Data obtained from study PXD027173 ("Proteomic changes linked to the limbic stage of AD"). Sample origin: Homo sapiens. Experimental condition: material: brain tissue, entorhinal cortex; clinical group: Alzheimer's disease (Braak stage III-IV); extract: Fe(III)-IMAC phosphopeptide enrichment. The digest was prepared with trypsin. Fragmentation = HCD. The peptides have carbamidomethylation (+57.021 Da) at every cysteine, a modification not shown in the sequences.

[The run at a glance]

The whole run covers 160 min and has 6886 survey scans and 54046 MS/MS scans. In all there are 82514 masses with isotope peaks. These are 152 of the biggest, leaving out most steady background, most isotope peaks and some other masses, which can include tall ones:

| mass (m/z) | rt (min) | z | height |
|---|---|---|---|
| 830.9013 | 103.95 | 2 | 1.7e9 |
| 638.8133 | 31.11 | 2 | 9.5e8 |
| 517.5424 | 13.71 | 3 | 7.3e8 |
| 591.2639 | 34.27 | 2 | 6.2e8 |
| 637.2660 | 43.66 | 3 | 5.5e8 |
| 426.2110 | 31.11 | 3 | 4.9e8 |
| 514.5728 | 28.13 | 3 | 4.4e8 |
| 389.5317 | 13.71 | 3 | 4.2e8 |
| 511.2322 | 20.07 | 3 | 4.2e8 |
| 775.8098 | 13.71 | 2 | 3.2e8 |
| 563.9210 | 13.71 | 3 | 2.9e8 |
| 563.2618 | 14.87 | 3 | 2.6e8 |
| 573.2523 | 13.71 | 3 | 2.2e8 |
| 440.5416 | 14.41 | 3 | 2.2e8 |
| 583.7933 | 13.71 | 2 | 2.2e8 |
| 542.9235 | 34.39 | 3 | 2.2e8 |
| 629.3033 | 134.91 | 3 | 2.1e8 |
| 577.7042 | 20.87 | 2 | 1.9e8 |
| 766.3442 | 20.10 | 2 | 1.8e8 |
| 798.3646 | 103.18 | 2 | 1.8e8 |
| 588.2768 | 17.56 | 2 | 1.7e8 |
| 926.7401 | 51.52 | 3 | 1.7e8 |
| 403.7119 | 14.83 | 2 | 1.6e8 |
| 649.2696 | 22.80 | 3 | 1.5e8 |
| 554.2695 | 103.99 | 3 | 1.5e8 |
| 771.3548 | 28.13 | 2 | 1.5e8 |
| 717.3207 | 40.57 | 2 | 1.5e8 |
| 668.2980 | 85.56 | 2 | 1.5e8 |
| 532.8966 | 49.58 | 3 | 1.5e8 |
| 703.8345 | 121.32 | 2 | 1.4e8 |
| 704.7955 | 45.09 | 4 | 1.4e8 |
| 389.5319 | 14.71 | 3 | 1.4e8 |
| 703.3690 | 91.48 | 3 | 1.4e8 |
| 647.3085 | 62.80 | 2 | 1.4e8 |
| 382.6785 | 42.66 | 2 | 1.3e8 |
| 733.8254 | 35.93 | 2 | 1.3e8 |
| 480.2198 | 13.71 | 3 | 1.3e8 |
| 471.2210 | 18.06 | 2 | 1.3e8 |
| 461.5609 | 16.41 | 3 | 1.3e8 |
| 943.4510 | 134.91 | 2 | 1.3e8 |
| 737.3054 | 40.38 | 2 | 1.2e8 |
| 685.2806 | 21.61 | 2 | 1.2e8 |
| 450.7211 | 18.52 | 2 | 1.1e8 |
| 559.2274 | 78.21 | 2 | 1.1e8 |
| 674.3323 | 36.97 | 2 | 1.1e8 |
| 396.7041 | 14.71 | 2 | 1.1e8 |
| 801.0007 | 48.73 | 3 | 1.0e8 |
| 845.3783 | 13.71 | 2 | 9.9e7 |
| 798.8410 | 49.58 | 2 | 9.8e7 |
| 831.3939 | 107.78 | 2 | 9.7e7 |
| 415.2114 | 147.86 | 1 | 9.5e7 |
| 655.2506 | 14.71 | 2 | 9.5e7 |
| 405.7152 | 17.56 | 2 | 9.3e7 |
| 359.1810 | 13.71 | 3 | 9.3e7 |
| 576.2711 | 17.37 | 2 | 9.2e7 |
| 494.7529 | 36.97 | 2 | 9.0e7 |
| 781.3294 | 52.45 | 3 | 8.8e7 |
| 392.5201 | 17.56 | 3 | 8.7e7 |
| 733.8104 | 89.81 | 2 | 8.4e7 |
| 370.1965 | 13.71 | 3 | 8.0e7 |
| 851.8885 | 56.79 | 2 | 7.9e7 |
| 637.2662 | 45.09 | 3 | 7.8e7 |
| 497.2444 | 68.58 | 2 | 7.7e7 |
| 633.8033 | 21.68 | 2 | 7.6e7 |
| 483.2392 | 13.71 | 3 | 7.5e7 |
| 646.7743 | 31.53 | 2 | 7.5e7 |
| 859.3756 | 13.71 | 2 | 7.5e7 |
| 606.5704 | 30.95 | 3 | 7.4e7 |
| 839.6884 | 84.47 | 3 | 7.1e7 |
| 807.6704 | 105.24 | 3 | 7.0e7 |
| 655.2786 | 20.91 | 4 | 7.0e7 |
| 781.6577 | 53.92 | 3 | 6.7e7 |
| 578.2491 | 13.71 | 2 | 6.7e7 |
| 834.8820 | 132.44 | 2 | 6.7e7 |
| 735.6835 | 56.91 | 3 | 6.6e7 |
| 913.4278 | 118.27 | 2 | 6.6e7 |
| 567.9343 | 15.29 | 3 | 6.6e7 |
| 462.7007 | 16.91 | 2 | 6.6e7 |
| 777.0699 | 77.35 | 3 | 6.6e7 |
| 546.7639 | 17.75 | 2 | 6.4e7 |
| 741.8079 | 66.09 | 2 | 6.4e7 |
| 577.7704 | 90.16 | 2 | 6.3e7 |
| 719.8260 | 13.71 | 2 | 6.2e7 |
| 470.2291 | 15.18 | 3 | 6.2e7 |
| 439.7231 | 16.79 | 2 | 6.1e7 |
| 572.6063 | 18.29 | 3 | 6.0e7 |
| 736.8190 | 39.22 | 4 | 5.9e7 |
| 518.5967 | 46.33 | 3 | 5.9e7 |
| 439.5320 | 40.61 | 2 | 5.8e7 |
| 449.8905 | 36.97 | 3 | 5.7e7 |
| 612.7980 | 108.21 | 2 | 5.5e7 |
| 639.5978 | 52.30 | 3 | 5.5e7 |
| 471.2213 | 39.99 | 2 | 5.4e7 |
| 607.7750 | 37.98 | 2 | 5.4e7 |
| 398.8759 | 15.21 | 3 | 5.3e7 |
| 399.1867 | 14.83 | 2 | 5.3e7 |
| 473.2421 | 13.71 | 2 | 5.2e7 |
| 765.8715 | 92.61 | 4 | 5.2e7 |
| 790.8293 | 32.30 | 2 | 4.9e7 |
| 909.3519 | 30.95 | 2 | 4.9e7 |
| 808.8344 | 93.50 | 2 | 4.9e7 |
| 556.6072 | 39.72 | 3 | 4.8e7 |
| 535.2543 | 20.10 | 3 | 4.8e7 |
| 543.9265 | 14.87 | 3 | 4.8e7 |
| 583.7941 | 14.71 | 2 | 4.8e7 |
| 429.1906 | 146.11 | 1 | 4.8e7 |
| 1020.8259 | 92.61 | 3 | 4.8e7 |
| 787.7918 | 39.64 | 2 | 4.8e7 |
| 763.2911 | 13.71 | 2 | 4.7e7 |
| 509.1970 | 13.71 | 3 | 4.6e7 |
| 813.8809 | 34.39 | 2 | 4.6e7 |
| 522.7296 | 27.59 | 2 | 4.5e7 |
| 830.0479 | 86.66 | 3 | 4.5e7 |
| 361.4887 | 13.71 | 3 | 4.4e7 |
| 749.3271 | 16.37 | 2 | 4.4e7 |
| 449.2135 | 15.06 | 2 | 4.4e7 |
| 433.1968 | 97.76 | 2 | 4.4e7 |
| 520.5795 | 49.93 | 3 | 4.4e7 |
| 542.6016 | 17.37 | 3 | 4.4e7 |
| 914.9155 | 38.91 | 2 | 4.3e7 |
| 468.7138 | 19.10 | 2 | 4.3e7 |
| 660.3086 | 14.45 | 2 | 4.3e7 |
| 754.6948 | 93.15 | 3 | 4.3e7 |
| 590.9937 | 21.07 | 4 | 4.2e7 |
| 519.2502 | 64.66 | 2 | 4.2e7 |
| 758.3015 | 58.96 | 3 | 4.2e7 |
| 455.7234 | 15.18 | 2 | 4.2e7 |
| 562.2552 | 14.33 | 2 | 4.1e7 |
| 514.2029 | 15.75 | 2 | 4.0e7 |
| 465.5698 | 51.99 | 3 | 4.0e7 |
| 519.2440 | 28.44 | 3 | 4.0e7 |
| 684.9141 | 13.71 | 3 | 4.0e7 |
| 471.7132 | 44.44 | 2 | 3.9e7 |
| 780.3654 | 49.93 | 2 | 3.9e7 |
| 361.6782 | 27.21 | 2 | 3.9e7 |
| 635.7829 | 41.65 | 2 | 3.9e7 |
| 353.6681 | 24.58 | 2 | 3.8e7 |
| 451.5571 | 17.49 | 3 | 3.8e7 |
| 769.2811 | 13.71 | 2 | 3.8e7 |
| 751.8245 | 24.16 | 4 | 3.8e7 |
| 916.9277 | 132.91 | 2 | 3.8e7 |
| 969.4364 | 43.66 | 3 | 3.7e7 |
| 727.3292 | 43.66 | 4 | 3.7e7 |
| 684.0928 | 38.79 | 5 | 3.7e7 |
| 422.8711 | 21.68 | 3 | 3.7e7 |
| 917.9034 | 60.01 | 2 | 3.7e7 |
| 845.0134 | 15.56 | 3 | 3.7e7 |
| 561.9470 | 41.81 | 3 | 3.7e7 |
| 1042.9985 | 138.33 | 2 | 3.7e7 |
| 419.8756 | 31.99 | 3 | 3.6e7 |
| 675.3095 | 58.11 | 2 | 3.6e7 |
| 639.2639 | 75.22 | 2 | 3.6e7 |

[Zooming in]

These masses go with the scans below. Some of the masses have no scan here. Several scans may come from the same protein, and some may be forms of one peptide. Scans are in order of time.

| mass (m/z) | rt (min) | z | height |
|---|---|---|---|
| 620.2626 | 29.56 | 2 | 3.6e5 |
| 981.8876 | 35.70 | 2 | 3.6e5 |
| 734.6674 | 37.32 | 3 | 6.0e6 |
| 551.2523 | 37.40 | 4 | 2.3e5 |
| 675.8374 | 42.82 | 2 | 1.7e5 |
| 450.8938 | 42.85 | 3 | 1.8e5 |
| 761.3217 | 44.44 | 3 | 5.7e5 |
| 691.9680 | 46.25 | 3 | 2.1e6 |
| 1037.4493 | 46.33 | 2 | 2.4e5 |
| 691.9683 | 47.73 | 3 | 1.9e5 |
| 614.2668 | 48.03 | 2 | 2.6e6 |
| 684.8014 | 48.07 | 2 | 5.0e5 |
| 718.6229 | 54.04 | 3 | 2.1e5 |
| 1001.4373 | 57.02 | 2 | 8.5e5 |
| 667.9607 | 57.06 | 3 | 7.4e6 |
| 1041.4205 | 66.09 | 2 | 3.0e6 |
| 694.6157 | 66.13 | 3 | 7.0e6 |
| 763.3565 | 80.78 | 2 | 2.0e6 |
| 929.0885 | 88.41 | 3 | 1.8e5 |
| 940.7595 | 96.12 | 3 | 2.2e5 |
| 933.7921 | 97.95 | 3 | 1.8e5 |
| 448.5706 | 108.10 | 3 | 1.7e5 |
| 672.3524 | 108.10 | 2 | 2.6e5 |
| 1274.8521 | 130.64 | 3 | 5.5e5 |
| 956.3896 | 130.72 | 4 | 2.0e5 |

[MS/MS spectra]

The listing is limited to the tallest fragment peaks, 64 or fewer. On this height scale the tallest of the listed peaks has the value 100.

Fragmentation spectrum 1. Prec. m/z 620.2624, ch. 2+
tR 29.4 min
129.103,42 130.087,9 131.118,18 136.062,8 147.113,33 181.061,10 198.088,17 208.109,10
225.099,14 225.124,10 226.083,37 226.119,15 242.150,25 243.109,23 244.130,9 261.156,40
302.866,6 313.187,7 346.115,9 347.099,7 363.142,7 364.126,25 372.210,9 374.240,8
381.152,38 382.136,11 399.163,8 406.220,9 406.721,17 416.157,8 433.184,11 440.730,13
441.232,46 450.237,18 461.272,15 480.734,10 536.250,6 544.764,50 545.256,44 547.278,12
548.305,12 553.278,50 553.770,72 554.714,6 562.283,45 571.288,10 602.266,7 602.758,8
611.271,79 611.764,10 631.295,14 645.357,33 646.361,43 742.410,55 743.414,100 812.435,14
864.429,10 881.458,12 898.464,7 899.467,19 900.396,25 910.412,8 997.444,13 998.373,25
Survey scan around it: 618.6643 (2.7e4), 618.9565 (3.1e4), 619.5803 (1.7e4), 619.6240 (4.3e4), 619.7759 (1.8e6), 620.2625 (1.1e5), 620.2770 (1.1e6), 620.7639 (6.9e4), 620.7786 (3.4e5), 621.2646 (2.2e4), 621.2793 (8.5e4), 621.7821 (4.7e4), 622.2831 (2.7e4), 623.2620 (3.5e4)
What each peak is:
147.113,y1 +K
631.295,y5
998.373,y8 +AES(ph)
242.150,b2 +LQ
313.187,b3 +A
129.103,y1-18
130.087,y1-17
900.396,y8-98
554.714,y9-18^2
225.124,b2-17
Putative peptide: LQAES(ph)PEEEK, probability 0.90
Protein: Kinesin-like protein KIF21B (KIF21B, O75037)

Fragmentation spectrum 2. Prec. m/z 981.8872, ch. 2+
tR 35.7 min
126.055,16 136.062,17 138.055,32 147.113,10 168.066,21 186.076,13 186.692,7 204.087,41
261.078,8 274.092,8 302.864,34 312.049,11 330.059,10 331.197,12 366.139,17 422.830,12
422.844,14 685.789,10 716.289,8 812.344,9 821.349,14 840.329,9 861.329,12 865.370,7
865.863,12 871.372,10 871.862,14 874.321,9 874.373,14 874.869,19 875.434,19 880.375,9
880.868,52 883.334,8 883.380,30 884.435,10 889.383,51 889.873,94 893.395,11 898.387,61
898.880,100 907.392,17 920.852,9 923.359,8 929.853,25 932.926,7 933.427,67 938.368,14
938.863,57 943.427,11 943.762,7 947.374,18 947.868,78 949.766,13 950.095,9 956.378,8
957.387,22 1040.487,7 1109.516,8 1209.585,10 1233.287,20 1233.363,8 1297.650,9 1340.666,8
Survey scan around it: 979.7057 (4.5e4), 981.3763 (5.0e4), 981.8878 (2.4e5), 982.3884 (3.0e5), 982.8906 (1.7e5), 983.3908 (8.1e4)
What each peak is: none made
Putative peptide: unknown

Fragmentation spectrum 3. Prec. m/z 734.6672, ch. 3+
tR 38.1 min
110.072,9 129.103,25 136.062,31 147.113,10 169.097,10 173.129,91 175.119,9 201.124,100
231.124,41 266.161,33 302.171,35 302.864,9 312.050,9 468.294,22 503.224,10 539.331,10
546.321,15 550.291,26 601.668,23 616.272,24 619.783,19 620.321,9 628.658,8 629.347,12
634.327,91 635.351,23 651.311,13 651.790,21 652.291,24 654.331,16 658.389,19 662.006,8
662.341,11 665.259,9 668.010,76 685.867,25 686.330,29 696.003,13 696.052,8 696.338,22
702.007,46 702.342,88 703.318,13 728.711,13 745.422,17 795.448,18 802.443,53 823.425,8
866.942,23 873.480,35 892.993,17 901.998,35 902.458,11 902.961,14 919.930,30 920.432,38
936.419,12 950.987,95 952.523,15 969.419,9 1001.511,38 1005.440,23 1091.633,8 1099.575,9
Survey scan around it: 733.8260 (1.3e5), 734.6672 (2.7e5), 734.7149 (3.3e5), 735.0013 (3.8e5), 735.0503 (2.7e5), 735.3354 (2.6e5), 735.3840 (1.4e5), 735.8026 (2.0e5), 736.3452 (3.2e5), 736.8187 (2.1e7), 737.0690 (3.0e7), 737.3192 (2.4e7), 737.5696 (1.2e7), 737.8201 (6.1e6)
What each peak is:
147.113,y1 +K
658.389,y8
745.422,y9 +S
802.443,y10 +G
873.480,y11 +A
1099.575,y13 +PE
550.291,y13^2
266.161,b2 +KH
936.419,b10
665.259,b13^2 +S(ph)PE
129.103,y1-18
620.321,y15-98^2
919.930,y22-98^2
1005.440,b11-98
503.224,b11-98^2
616.272,b13-98^2
651.790,b14-98^2
702.007,precursor-98^3
110.072,imm H
652.291,b14-98^2 iso1
702.342,precursor-98^3 iso1
920.432,y22-98^2 iso1
Putative peptide: KHPGGGESDAS(ph)PEAGSGGGGVALK, probability 0.90
Protein: Large neutral amino acids transporter small subunit 2 (SLC7A8, Q9UHI5)

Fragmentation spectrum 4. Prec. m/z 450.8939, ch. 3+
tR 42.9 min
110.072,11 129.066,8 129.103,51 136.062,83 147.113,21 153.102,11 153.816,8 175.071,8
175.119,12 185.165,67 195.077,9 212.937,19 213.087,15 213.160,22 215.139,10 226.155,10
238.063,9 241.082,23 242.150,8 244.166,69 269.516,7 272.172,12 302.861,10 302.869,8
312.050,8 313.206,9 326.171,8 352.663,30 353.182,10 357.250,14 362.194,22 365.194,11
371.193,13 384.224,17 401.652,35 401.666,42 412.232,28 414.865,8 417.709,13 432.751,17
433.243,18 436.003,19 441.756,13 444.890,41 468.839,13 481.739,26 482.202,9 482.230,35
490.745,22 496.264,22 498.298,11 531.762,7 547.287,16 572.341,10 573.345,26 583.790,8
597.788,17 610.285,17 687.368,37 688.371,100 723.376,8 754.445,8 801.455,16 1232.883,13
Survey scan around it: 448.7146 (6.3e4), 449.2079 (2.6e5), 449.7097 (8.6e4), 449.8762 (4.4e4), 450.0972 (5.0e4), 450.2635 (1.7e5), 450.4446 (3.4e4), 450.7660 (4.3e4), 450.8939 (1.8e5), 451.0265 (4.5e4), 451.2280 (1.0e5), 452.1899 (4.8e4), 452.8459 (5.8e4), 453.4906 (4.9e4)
What each peak is:
147.113,y1 +K
244.166,y2 +P
482.202,y4 +AS(ph)
723.376,y6 +LK
362.194,y6^2
490.745,y8^2 +QE
547.287,y9^2 +I
365.194,y9^3
371.193,b3 +QEI
129.103,y1-18
226.155,y2-18
384.224,y4-98
313.206,y6-98^2
754.445,y7-98
417.709,y7-18^2
441.756,y8-98^2
481.739,y8-18^2
498.298,y9-98^2
241.082,b2-17
353.182,b3-18
482.230,b4-17
444.890,precursor-18^3
Putative peptide: QEIQELKAS(ph)PK, probability 0.99
Protein: Vacuolar protein sorting-associated protein 11 homolog (VPS11, Q9H270)

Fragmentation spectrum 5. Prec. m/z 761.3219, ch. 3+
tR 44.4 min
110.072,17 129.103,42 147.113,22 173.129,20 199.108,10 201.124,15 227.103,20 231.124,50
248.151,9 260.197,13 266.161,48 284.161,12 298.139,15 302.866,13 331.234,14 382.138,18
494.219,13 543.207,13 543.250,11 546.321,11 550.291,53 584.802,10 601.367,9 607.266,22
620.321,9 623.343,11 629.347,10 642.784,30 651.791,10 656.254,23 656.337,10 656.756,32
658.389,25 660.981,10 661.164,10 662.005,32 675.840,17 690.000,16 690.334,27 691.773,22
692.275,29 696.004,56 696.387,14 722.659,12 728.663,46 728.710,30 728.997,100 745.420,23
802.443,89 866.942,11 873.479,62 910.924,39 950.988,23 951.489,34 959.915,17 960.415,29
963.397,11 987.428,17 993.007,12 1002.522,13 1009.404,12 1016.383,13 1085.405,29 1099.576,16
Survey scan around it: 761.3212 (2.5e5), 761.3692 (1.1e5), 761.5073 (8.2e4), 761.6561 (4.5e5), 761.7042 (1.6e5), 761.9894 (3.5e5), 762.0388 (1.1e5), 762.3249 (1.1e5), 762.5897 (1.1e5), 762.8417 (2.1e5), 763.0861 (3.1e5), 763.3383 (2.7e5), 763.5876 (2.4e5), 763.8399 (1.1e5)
Relative to scan 3, this peptide measures about 79.96 Da heavier. Recurring here: scan 3's b2, y1, y8, y9, y10, y11, y13 and y13^2. Shifted by that mass: scan 3's b10 to 1016.383.
What each peak is:
147.113,y1 +K
260.197,y2 +L
331.234,y3 +A
601.367,y7
658.389,y8 +G
745.420,y9 +S
802.443,y10 +G
873.479,y11 +A
1002.522,y12 +E
1099.576,y13 +P
550.291,y13^2
266.161,b2 +KH
1016.383,b10
129.103,y1-18
584.802,y14-98^2
620.321,y15-98^2
959.915,y22-98^2
248.151,b2-18
1085.405,b11-98
543.207,b11-98^2
656.254,b13-98^2
691.773,b14-98^2
728.663,precursor-98^3
298.139,internal PEA
110.072,imm H
656.756,b13-98^2 iso1
692.275,b14-98^2 iso1
728.997,precursor-98^3 iso1
960.415,y22-98^2 iso1
Putative peptide: KHPGGGES(ph)DAS(ph)PEAGSGGGGVALK, probability 0.99
Protein: Large neutral amino acids transporter small subunit 2 (SLC7A8, Q9UHI5)

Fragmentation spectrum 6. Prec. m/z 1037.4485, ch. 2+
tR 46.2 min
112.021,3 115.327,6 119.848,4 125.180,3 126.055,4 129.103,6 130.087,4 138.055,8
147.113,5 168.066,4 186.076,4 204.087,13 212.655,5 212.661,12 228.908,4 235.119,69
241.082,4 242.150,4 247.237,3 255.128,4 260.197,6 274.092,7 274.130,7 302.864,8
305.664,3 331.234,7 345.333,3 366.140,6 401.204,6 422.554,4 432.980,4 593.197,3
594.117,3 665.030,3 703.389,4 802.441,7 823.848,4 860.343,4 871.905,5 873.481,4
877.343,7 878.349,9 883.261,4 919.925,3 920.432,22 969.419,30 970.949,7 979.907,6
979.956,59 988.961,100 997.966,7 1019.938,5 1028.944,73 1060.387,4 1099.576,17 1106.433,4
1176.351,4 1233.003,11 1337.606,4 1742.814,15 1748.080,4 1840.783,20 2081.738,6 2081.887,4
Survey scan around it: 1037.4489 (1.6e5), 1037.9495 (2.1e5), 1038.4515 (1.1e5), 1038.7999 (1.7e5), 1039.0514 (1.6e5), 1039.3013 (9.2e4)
Compared with scan 3, this peptide measures about 128.10 Da lighter. The peaks in common include scan 3's y1, y10, y11 and y13.
What each peak is:
147.113,y1 +K
260.197,y2 +L
331.234,y3 +A
802.441,y10
873.481,y11 +A
1099.576,y13 +PE
1337.606,y15 +AS(ph)
235.119,b2 +HP
129.103,y1-18
130.087,y1-17
919.925,y22-98^2
274.130,b3-18
877.343,b10-98
1028.944,precursor-17^2
Putative peptide: HPGGGESDAS(ph)PEAGSGGGGVALK, probability 0.85; else anything else, probability 0.15
Protein: Large neutral amino acids transporter small subunit 2 (SLC7A8, Q9UHI5)

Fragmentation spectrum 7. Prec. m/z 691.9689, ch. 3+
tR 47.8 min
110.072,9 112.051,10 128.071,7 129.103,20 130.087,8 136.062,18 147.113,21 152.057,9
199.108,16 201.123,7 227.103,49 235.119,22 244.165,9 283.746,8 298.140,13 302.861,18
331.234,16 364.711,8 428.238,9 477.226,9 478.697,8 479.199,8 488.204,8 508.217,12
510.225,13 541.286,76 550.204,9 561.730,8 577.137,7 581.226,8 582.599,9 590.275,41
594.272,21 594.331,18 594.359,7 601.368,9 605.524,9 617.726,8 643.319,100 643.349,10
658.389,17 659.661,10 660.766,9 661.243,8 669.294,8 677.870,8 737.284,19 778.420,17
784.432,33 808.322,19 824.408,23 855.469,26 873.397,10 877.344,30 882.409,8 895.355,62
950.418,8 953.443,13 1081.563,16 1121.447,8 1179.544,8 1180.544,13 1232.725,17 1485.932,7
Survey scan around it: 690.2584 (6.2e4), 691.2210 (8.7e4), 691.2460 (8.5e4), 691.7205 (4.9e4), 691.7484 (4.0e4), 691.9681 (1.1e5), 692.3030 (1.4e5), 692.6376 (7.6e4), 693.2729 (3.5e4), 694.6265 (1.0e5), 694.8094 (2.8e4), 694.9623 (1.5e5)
Same neutral mass as scan 6, at another charge, but 2 min later. A modification may sit on another residue here, which would move the fragments between the two sites. The peaks in common include that scan's b2, y1 and y3.
What each peak is:
147.113,y1 +K
331.234,y3 +AL
244.165,y5^2 +GV
601.368,y7 +GG
658.389,y8 +G
882.409,y10 +GS(ph)
953.443,y11 +A
477.226,y11^2
1179.544,y13 +PE
590.275,y13^2
235.119,b2 +HP
737.284,b8
808.322,b9 +A
895.355,b10 +S
1121.447,b12 +PE
129.103,y1-18
130.087,y1-17
784.432,y10-98
855.469,y11-98
428.238,y11-98^2
1081.563,y13-98
541.286,y13-98^2
877.344,b10-18
199.108,internal PE-28
227.103,internal PE
298.140,internal PEA
110.072,imm H
Putative peptide: HPGGGESDASPEAGS(ph)GGGGVALK, probability 0.99
Protein: Large neutral amino acids transporter small subunit 2 (SLC7A8, Q9UHI5)

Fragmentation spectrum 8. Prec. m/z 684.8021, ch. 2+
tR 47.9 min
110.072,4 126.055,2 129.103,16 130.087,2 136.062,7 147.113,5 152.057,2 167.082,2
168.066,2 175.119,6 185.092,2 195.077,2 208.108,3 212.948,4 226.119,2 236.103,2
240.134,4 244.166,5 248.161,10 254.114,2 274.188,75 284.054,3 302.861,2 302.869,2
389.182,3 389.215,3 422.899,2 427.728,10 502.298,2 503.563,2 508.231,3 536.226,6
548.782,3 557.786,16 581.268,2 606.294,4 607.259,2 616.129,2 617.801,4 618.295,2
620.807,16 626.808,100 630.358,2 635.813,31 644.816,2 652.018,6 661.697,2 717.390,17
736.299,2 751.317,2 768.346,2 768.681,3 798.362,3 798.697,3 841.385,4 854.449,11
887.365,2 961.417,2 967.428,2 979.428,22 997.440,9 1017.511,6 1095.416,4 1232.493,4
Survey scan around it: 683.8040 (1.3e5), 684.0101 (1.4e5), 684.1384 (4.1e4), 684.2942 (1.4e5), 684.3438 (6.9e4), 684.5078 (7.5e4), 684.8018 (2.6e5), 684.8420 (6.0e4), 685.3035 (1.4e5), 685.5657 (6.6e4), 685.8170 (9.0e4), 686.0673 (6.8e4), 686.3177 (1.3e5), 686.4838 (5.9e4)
What each peak is:
175.119,y1 +R
274.188,y2 +V
389.215,y3 +D
502.298,y4 +L
630.358,y5 +Q
717.390,y6 +S
854.449,y7 +H
427.728,y7^2
1017.511,y8 +Y
557.786,y9^2 +P
1095.416,b9
548.782,y9-18^2
254.114,b3-98
997.440,b9-98
635.813,precursor-98^2
110.072,imm H
Putative peptide: SS(ph)PYHSQLDVR, probability 0.50; else S(ph)SPYHSQLDVR, probability 0.50
Localization is not certain.
Protein: Actin-binding LIM protein 3 (ABLIM3, O94929)

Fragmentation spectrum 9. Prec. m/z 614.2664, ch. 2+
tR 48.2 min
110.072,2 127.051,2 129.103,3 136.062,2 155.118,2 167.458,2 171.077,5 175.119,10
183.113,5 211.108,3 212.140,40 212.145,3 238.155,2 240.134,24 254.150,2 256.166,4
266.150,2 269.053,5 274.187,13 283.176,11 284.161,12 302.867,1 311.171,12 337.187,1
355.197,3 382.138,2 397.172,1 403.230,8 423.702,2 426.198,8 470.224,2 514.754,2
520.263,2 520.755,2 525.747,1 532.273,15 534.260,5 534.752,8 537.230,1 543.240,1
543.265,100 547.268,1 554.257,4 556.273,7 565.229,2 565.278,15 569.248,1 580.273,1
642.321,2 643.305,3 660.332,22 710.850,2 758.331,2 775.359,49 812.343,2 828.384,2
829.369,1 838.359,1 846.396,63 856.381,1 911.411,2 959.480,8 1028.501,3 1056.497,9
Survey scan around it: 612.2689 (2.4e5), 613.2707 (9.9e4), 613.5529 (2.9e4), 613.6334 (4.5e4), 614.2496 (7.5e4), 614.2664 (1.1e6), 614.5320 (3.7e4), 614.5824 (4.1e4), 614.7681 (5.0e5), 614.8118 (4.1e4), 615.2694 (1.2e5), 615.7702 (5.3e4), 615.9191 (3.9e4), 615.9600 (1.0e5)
What each peak is:
175.119,y1 +R
274.187,y2 +V
403.230,y3 +E
532.273,y4 +E
660.332,y5 +Q
775.359,y6 +D
846.396,y7 +A
423.702,y7^2
959.480,y8 +L
269.053,b2 +TS(ph)
382.138,b3 +L
642.321,y5-18
643.305,y5-17
758.331,y6-17
828.384,y7-18
829.369,y7-17
1028.501,y9-98
514.754,y9-98^2
171.077,b2-98
284.161,b3-98
355.197,b4-98
470.224,b5-98
565.278,precursor-98^2
Putative peptide: TS(ph)LADQEEVR, probability 0.95
Protein: Phospholipid-transporting ATPase IA (ATP8A1, Q9Y2Q0)

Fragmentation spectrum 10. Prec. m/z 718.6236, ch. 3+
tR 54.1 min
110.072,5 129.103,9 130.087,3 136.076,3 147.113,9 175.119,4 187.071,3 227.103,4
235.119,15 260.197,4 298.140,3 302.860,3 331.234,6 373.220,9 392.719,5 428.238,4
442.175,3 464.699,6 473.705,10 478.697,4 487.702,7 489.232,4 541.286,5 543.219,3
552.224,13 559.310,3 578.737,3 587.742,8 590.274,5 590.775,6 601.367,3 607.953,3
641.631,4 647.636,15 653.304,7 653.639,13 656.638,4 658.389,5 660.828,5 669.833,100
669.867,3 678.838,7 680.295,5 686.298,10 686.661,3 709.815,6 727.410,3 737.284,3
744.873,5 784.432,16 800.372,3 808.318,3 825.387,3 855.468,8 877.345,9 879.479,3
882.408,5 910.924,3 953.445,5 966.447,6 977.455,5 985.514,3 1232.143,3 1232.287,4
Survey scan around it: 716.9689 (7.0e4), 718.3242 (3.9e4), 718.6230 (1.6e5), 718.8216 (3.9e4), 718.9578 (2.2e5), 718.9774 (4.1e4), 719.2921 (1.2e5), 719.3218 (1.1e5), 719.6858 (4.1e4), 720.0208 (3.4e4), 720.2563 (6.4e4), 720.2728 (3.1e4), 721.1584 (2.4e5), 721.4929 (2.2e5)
Against scan 7, this peptide measures about 79.96 Da heavier. The peaks in common include that scan's b9, y1, y3, y7, y8, y10, y11 and y13^2.
What each peak is:
147.113,y1 +K
260.197,y2 +L
331.234,y3 +A
601.367,y7
658.389,y8 +G
825.387,y9 +S(ph)
882.408,y10 +G
953.445,y11 +A
590.274,y13^2 +PE
235.119,b2 +HP
737.284,b8
808.318,b9 +A
129.103,y1-18
130.087,y1-17
727.410,y9-98
784.432,y10-98
392.719,y10-98^2
855.468,y11-98
428.238,y11-98^2
541.286,y13-98^2
877.345,b10-98
487.702,b11-98^2
552.224,b12-98^2
587.742,b13-98^2
298.140,internal PEA
110.072,imm H
590.775,y13^2 iso1
Putative peptide: HPGGGESDAS(ph)PEAGS(ph)GGGGVALK, probability 0.99
Protein: Large neutral amino acids transporter small subunit 2 (SLC7A8, Q9UHI5)

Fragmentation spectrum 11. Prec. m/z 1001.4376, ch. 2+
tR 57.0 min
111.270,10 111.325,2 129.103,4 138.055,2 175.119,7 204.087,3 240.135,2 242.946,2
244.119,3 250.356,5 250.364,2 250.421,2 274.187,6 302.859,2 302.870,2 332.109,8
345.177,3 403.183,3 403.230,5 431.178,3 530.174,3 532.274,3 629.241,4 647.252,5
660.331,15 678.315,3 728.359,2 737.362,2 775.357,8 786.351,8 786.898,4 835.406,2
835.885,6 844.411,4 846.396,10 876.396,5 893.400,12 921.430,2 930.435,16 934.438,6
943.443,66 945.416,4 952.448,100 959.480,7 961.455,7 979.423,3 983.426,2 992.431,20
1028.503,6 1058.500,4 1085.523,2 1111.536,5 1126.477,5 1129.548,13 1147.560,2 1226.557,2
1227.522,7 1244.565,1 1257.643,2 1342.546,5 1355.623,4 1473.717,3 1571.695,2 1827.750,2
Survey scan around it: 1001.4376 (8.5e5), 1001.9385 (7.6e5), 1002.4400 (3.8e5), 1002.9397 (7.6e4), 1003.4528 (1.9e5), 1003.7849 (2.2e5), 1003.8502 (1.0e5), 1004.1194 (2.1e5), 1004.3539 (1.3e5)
Relative to scan 9, this peptide measures about 774.34 Da heavier. Recurring here: that scan's y1, y2, y3, y4, y5, y7 and y8.
What each peak is:
175.119,y1 +R
274.187,y2 +V
403.230,y3 +E
532.274,y4 +E
660.331,y5 +Q
846.396,y7 +AD
959.480,y8 +L
1126.477,y9 +S(ph)
1355.623,y11 +KT
678.315,y11^2
1571.695,y13 +SE
786.351,y13^2
835.885,y14^2 +V
893.400,y15^2 +D
332.109,b3 +TDD
431.178,b4 +V
647.252,b6 +SE
876.396,b8 +KT
1227.522,b11 +S(ph)LA
1342.546,b12 +D
1827.750,b16
1028.503,y9-98
1257.643,y11-98
1473.717,y13-98
737.362,y13-98^2
786.898,y14-98^2
844.411,y15-98^2
629.241,b6-18
945.416,b9-98
1058.500,b10-98
1129.548,b11-98
1244.565,b12-98
403.183,a4
952.448,precursor-98^2
992.431,precursor-18^2
345.177,internal SEK
Putative peptide: TDDVSEKTS(ph)LADQEEVR, probability 0.99
Protein: Phospholipid-transporting ATPase IA (ATP8A1, Q9Y2Q0)

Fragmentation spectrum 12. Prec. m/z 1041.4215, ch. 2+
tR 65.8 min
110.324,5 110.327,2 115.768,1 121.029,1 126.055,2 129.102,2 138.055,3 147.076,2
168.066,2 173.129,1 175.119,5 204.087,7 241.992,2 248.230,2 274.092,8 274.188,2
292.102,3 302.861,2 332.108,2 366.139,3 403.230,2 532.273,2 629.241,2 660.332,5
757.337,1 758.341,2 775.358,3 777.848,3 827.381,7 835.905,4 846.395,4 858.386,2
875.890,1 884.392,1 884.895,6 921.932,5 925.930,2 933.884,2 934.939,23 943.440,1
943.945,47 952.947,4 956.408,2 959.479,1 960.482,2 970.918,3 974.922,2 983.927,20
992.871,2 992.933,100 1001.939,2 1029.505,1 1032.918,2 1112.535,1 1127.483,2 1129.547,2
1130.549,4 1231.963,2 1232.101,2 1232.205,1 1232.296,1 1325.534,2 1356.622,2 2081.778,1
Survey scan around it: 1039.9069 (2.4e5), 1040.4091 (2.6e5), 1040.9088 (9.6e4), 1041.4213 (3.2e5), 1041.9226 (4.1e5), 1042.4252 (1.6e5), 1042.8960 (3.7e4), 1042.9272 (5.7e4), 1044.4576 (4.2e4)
Against scan 11, the neutral mass is about 79.97 Da heavier. The peaks in common include that scan's b3, y1, y2, y3, y4, y5, y7 and y8.
What each peak is:
175.119,y1 +R
274.188,y2 +V
403.230,y3 +E
532.273,y4 +E
660.332,y5 +Q
775.358,y6 +D
846.395,y7 +A
959.479,y8 +L
332.108,b3 +TDD
1129.547,y10-98
884.392,y15-98^2
629.241,b6-98
757.337,b7-98
858.386,b8-98
Putative peptide: TDDVS(ph)EKTS(ph)LADQEEVR, probability 0.85; else anything else, probability 0.15
Protein: Phospholipid-transporting ATPase IA (ATP8A1, Q9Y2Q0)

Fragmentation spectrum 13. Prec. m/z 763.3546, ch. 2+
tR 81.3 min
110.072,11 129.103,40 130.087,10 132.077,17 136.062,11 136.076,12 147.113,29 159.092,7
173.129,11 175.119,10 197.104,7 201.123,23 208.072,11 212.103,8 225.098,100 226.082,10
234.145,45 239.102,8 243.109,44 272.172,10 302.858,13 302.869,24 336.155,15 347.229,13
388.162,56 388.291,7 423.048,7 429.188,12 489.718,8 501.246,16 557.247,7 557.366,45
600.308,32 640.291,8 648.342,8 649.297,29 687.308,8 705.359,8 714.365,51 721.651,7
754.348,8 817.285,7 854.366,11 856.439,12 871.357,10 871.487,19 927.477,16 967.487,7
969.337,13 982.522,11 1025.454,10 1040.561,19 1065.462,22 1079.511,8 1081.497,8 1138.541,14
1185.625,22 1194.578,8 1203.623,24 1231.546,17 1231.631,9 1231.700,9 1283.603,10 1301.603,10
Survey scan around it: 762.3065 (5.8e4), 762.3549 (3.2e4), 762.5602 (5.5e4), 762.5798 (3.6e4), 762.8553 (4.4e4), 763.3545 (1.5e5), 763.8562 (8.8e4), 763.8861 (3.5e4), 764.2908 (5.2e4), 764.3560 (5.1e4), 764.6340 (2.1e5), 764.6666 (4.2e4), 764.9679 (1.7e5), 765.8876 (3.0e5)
What each peak is:
147.113,y1 +K
234.145,y2 +S
347.229,y3 +I
557.366,y5 +PL
1025.454,y9
1138.541,y10 +L
1301.603,y11 +Y
225.098,b2 +SH
388.162,b3 +Y
501.246,b4 +L
687.308,b6 +AD
969.337,b8 +S(ph)D
129.103,y1-18
130.087,y1-17
856.439,y8-98
927.477,y9-98
1040.561,y10-98
1203.623,y11-98
1283.603,y11-18
871.357,b8-98
1081.497,b10-98
1194.578,b11-98
197.104,a2
714.365,precursor-98^2
754.348,precursor-18^2
173.129,internal IS-28
201.123,internal IS
110.072,imm H
136.076,imm Y
Putative peptide: SHYLADS(ph)DPLISK, probability 0.99
Protein: Actin-binding LIM protein 3 (ABLIM3, O94929)

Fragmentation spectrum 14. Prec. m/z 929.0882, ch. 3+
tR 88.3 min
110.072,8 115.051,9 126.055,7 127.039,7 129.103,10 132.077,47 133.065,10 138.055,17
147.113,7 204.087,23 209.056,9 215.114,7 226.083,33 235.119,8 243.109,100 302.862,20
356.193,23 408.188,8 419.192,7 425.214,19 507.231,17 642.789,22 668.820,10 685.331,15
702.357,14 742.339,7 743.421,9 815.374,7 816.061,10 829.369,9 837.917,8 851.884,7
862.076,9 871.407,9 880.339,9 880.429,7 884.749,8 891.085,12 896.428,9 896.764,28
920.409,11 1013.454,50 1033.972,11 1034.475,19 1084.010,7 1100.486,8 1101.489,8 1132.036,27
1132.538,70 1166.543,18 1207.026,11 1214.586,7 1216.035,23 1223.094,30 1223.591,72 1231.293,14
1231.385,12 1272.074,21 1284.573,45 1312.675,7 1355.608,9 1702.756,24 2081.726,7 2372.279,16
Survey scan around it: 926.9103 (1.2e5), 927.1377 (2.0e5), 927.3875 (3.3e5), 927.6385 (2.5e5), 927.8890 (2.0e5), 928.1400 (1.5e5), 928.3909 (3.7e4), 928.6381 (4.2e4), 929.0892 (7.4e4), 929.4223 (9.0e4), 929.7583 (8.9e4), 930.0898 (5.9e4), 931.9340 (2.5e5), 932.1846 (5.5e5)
What each peak is:
147.113,y1 +K
742.339,y7
829.369,y8 +S
1013.454,y10 +PS
507.231,y10^2
1100.486,y11 +S
1284.573,y13 +PS
642.789,y13^2
1355.608,y14 +A
1702.756,y17 +PSY
851.884,y17^2
920.409,y18^2 +H
1033.972,y20^2 +NI
1132.036,y22^2 +PV
1272.074,y24^2 +LS(ph)
243.109,b2 +NQ
356.193,b3 +L
129.103,y1-18
1166.543,y23-98^2
1207.026,y23-17^2
1223.094,y24-98^2
226.083,b2-17
425.214,b4-98
702.357,b13-98^2
837.917,b16-98^2
215.114,a2
896.428,precursor-98^3
235.119,internal HP
419.192,internal PSYA
110.072,imm H
896.764,precursor-98^3 iso1
1034.475,y20^2 iso1
1101.489,y11 iso1
1132.538,y22^2 iso1
1223.591,y24-98^2 iso1
Putative peptide: NQLS(ph)PVNIHPSYAPSSPSSSNSGSYK, probability 0.99
Protein: Syntabulin (SYBU, Q9NX95)

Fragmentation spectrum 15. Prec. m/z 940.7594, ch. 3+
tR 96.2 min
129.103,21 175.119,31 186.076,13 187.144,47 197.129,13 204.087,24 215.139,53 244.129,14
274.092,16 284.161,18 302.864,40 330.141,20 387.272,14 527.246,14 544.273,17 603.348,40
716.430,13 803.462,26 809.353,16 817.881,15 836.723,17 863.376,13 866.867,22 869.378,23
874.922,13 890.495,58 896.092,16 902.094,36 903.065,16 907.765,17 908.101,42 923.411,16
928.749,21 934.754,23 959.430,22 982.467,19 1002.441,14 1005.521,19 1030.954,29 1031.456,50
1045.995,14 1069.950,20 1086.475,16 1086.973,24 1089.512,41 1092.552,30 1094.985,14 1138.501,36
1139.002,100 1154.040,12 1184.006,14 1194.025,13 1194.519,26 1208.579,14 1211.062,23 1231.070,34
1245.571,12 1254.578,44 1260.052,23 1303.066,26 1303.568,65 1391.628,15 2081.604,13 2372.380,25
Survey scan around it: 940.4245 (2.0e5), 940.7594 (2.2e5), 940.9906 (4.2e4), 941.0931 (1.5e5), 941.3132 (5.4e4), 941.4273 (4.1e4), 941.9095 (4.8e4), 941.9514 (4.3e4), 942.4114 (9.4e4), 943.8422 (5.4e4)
What each peak is:
175.119,y1 +R
387.272,y3 +VL
603.348,y5 +SE
716.430,y6 +L
803.462,y7 +S
890.495,y8 +S
1005.521,y9 +D
1092.552,y10 +S
809.353,y14^2
866.867,y15^2 +D
923.411,y16^2 +L
1002.441,y18^2 +SA
1030.954,y19^2 +G
1094.985,y20^2 +Q
1138.501,y21^2 +S
1303.066,y24^2 +SNQ
215.139,b2 +LT
544.273,b5 +SNQ
1391.628,y13-98
817.881,y15-98^2
1045.995,y20-98^2
1086.475,y20-17^2
1089.512,y21-98^2
1194.025,y22-17^2
197.129,b2-18
284.161,b3-18
527.246,b5-17
187.144,a2
907.765,precursor-98^3
934.754,precursor-17^3
244.129,internal DK
330.141,internal SNQ
908.101,precursor-98^3 iso1
1031.456,y19^2 iso1
1086.973,y20-17^2 iso1
1139.002,y21^2 iso1
1194.519,y22-17^2 iso1
1303.568,y24^2 iso1
Putative peptide: LTSNQSQGSALDKS(ph)DDSDSSLSEVLR selected as M+1, probability 0.95
Protein: Kinesin-like protein KIF21B (KIF21B, O75037)

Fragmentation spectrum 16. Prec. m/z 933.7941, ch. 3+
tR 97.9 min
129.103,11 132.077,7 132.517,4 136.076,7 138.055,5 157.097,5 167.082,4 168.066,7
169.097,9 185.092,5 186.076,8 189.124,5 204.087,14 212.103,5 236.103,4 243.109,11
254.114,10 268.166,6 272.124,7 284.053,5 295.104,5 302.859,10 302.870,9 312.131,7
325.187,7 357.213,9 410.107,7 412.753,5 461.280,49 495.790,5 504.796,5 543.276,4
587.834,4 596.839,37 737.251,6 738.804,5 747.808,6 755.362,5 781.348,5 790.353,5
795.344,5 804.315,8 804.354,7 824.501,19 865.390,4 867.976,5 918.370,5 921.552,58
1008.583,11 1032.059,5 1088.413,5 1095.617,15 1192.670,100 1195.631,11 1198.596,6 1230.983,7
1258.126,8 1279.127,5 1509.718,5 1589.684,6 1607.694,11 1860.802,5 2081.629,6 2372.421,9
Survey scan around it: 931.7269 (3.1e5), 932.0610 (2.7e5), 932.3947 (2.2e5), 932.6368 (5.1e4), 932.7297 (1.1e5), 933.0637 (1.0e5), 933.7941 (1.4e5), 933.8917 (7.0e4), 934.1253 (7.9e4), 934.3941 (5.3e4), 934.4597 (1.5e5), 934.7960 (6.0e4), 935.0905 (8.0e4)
What each peak is:
824.501,y7
412.753,y7^2
921.552,y8 +P
461.280,y8^2
1008.583,y9 +S
504.796,y9^2
1095.617,y10 +S
1192.670,y11 +P
596.839,y11^2
867.976,y17^2
1032.059,y20^2 +AEK
1195.631,y23^2 +PTE
1279.127,y24^2 +S(ph)
243.109,b2 +NQ
410.107,b3 +S(ph)
737.251,b6 +PTE
747.808,b14^2
1607.694,b15 +L
804.354,b15^2
495.790,y9-18^2
587.834,y11-18^2
312.131,b3-98
738.804,b14-18^2
1509.718,b15-98
1589.684,b15-18
755.362,b15-98^2
795.344,b15-18^2
1860.802,b18-18
157.097,internal PS-28
167.082,internal PS-18
169.097,internal PA
185.092,internal PS
254.114,internal PSS-18
272.124,internal PSS
543.276,internal PASSSL
Putative peptide: NQS(ph)PTEAEKPASSSLPSSPPPQLLTR, probability 0.90
Protein: Nuclear pore complex protein Nup88 (NUP88, Q99567)

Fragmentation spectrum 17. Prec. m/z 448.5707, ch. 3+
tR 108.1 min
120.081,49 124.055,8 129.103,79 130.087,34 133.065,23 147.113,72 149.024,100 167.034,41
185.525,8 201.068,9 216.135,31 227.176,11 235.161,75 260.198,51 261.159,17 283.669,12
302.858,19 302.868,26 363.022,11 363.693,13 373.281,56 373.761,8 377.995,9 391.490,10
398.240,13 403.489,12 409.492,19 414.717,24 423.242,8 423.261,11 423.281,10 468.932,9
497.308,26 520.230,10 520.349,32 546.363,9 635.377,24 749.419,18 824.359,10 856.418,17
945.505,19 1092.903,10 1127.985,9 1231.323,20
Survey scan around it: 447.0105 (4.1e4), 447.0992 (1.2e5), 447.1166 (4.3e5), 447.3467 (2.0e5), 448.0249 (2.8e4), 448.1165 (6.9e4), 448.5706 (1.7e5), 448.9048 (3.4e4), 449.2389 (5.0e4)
What each peak is:
147.113,y1 +K
260.198,y2 +I
373.281,y3 +I
520.349,y4 +F
635.377,y5 +D
749.419,y6 +N
216.135,b2 +SK
824.359,b7
129.103,y1-18
130.087,y1-17
398.240,b4-98
497.308,b5-98
363.693,b7-98^2
120.081,imm F
Putative peptide: SKIS(ph)VNDFIIK, probability 0.95
Protein: Dihydrolipoyllysine-residue acetyltransferase component of pyruvate dehydrogenase complex, mitochondrial (DLAT, P10515)

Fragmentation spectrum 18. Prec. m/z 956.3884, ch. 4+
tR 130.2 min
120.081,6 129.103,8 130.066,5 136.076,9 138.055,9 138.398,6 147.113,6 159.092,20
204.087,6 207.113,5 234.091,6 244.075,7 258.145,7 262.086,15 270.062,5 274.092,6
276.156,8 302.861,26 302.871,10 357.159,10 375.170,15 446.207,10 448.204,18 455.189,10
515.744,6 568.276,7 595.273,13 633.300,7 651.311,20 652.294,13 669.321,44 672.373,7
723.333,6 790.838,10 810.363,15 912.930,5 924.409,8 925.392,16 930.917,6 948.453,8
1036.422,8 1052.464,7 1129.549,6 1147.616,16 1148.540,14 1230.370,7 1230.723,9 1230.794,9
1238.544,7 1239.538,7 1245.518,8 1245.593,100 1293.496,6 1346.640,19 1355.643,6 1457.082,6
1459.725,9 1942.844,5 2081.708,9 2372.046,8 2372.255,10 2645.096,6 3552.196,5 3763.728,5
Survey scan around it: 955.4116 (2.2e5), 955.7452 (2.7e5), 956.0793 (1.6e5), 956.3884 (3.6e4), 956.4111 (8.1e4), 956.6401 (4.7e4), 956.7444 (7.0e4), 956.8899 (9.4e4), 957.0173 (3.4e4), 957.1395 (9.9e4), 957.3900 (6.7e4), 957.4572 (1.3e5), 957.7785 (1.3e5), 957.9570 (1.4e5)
What each peak is:
147.113,y1 +K
276.156,y2 +E
448.204,y4 +GD
595.273,y5 +F
723.333,y6 +Q
810.363,y7 +S
924.409,y8 +N
1052.464,y9 +Q
1238.544,y10 +W
262.086,b2 +CT
375.170,b3 +I
446.207,b4 +A
515.744,b10^2
1129.549,b11 +V
1355.643,b13 +PE
129.103,y1-18
258.145,y2-18
244.075,b2-18
357.159,b3-18
669.321,b13-18^2
234.091,a2
120.081,imm F
136.076,imm Y
159.092,imm W
1239.538,y10 iso1
Putative peptide: CTIAGVAYGHVPEPEDYGCS(ph)PDEWQNSQFGDEK, probability 0.85; else CTIAGVAYGHVPEPEDY(ph)GCSPDEWQNSQFGDEK, probability 0.05
Localization is not certain.
Protein: Phospholipid-transporting ATPase IA (ATP8A1, Q9Y2Q0)

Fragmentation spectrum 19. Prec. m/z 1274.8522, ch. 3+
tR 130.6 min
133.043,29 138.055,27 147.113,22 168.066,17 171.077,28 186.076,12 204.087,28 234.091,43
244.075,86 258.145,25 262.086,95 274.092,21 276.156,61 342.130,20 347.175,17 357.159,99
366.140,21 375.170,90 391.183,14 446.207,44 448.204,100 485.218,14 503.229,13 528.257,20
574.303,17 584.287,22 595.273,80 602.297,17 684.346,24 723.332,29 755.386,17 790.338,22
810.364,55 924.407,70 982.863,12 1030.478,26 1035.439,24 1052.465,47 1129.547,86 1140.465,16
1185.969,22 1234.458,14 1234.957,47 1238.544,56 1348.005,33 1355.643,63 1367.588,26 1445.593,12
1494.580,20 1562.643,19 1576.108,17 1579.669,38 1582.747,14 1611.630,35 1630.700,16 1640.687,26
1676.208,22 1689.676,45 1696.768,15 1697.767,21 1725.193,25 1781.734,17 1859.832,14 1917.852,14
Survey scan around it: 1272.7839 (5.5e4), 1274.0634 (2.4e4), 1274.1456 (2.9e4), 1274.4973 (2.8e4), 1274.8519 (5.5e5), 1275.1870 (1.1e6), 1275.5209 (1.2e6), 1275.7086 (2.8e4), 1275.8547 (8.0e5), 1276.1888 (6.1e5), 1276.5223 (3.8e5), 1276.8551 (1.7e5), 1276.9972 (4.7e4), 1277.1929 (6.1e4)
Same neutral mass as scan 18, in a different charge state and at about the same time. Shared peaks include scan 18's y2, y4, y5, y6, y7, y8, y9 and y10.
What each peak is:
147.113,y1 +K
276.156,y2 +E
391.183,y3 +D
448.204,y4 +G
595.273,y5 +F
723.332,y6 +Q
810.364,y7 +S
924.407,y8 +N
1052.465,y9 +Q
1238.544,y10 +W
1367.588,y11 +E
1579.669,y13 +PD
790.338,y13^2
1234.458,y20^2
262.086,b2 +CT
375.170,b3 +I
446.207,b4 +A
503.229,b5 +G
602.297,b6 +V
1030.478,b10
1129.547,b11 +V
1355.643,b13 +PE
1696.768,b16 +PED
1859.832,b17 +Y
258.145,y2-18
1035.439,y9-17
1562.643,y13-17
244.075,b2-18
357.159,b3-18
485.218,b5-18
584.287,b6-18
133.043,a1
234.091,a2
347.175,a3
574.303,a6
342.130,internal PED
1697.767,b16 iso1
Putative peptide: CTIAGVAYGHVPEPEDYGCS(ph)PDEWQNSQFGDEK, probability 0.98
Protein: Phospholipid-transporting ATPase IA (ATP8A1, Q9Y2Q0)

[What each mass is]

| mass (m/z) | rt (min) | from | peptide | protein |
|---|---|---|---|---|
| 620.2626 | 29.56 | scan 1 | LQAES(ph)PEEEK | KIF21B |
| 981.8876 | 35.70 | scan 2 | unassigned | - |
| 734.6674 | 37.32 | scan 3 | KHPGGGESDAS(ph)PEAGSGGGGVALK | SLC7A8 |
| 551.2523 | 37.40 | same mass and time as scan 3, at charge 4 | KHPGGGESDAS(ph)PEAGSGGGGVALK | SLC7A8 |
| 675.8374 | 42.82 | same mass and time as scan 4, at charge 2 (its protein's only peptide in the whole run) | QEIQELKAS(ph)PK | VPS11 (rests on one peptide) |
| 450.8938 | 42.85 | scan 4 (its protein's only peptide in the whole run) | QEIQELKAS(ph)PK | VPS11 (rests on one peptide) |
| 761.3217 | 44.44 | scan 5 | KHPGGGES(ph)DAS(ph)PEAGSGGGGVALK | SLC7A8 |
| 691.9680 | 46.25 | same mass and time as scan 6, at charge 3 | HPGGGESDAS(ph)PEAGSGGGGVALK | SLC7A8 |
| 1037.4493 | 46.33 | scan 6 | HPGGGESDAS(ph)PEAGSGGGGVALK | SLC7A8 |
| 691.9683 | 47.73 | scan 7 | HPGGGESDASPEAGS(ph)GGGGVALK | SLC7A8 |
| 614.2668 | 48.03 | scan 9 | TS(ph)LADQEEVR | ATP8A1 |
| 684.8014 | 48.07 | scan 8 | SS(ph)PYHSQLDVR (site uncertain) | ABLIM3 |
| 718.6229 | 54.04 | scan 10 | HPGGGESDAS(ph)PEAGS(ph)GGGGVALK | SLC7A8 |
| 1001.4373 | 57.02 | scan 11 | TDDVSEKTS(ph)LADQEEVR | ATP8A1 |
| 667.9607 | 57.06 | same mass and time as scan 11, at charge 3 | TDDVSEKTS(ph)LADQEEVR | ATP8A1 |
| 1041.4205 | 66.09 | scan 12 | TDDVS(ph)EKTS(ph)LADQEEVR | ATP8A1 |
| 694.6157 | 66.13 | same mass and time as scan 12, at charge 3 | TDDVS(ph)EKTS(ph)LADQEEVR | ATP8A1 |
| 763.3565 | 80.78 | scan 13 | SHYLADS(ph)DPLISK | ABLIM3 |
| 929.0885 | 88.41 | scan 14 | NQLS(ph)PVNIHPSYAPSSPSSSNSGSYK | SYBU |
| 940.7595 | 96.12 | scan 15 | LTSNQSQGSALDKS(ph)DDSDSSLSEVLR selected as M+1 | KIF21B |
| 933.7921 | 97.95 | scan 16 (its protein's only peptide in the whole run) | NQS(ph)PTEAEKPASSSLPSSPPPQLLTR | NUP88 (rests on one peptide) |
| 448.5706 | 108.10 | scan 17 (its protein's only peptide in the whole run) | SKIS(ph)VNDFIIK | DLAT (rests on one peptide) |
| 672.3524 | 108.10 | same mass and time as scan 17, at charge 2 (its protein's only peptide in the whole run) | SKIS(ph)VNDFIIK | DLAT (rests on one peptide) |
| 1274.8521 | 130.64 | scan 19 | CTIAGVAYGHVPEPEDYGCS(ph)PDEWQNSQFGDEK | ATP8A1 |
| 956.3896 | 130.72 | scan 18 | CTIAGVAYGHVPEPEDYGCS(ph)PDEWQNSQFGDEK (site uncertain) | ATP8A1 |

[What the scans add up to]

- Scans 1 and 15: 2 peptides of Kinesin-like protein KIF21B (KIF21B, O75037). These scans cover residues 964-973 and 1256-1281 of its 1637 residues.
- Scans 3, 5, 6, 7 and 10: 2 peptides of Large neutral amino acids transporter small subunit 2 (SLC7A8, Q9UHI5). These scans cover residues 14-37 of its 535 residues.
- Scans 8 and 13: 2 peptides of Actin-binding LIM protein 3 (ABLIM3, O94929). These scans cover residues 408-418 and 570-582 of its 683 residues.
- Scans 9, 11, 12, 18 and 19: 3 peptides of Phospholipid-transporting ATPase IA (ATP8A1, Q9Y2Q0). These scans cover residues 21-37 and 424-456 of its 1164 residues.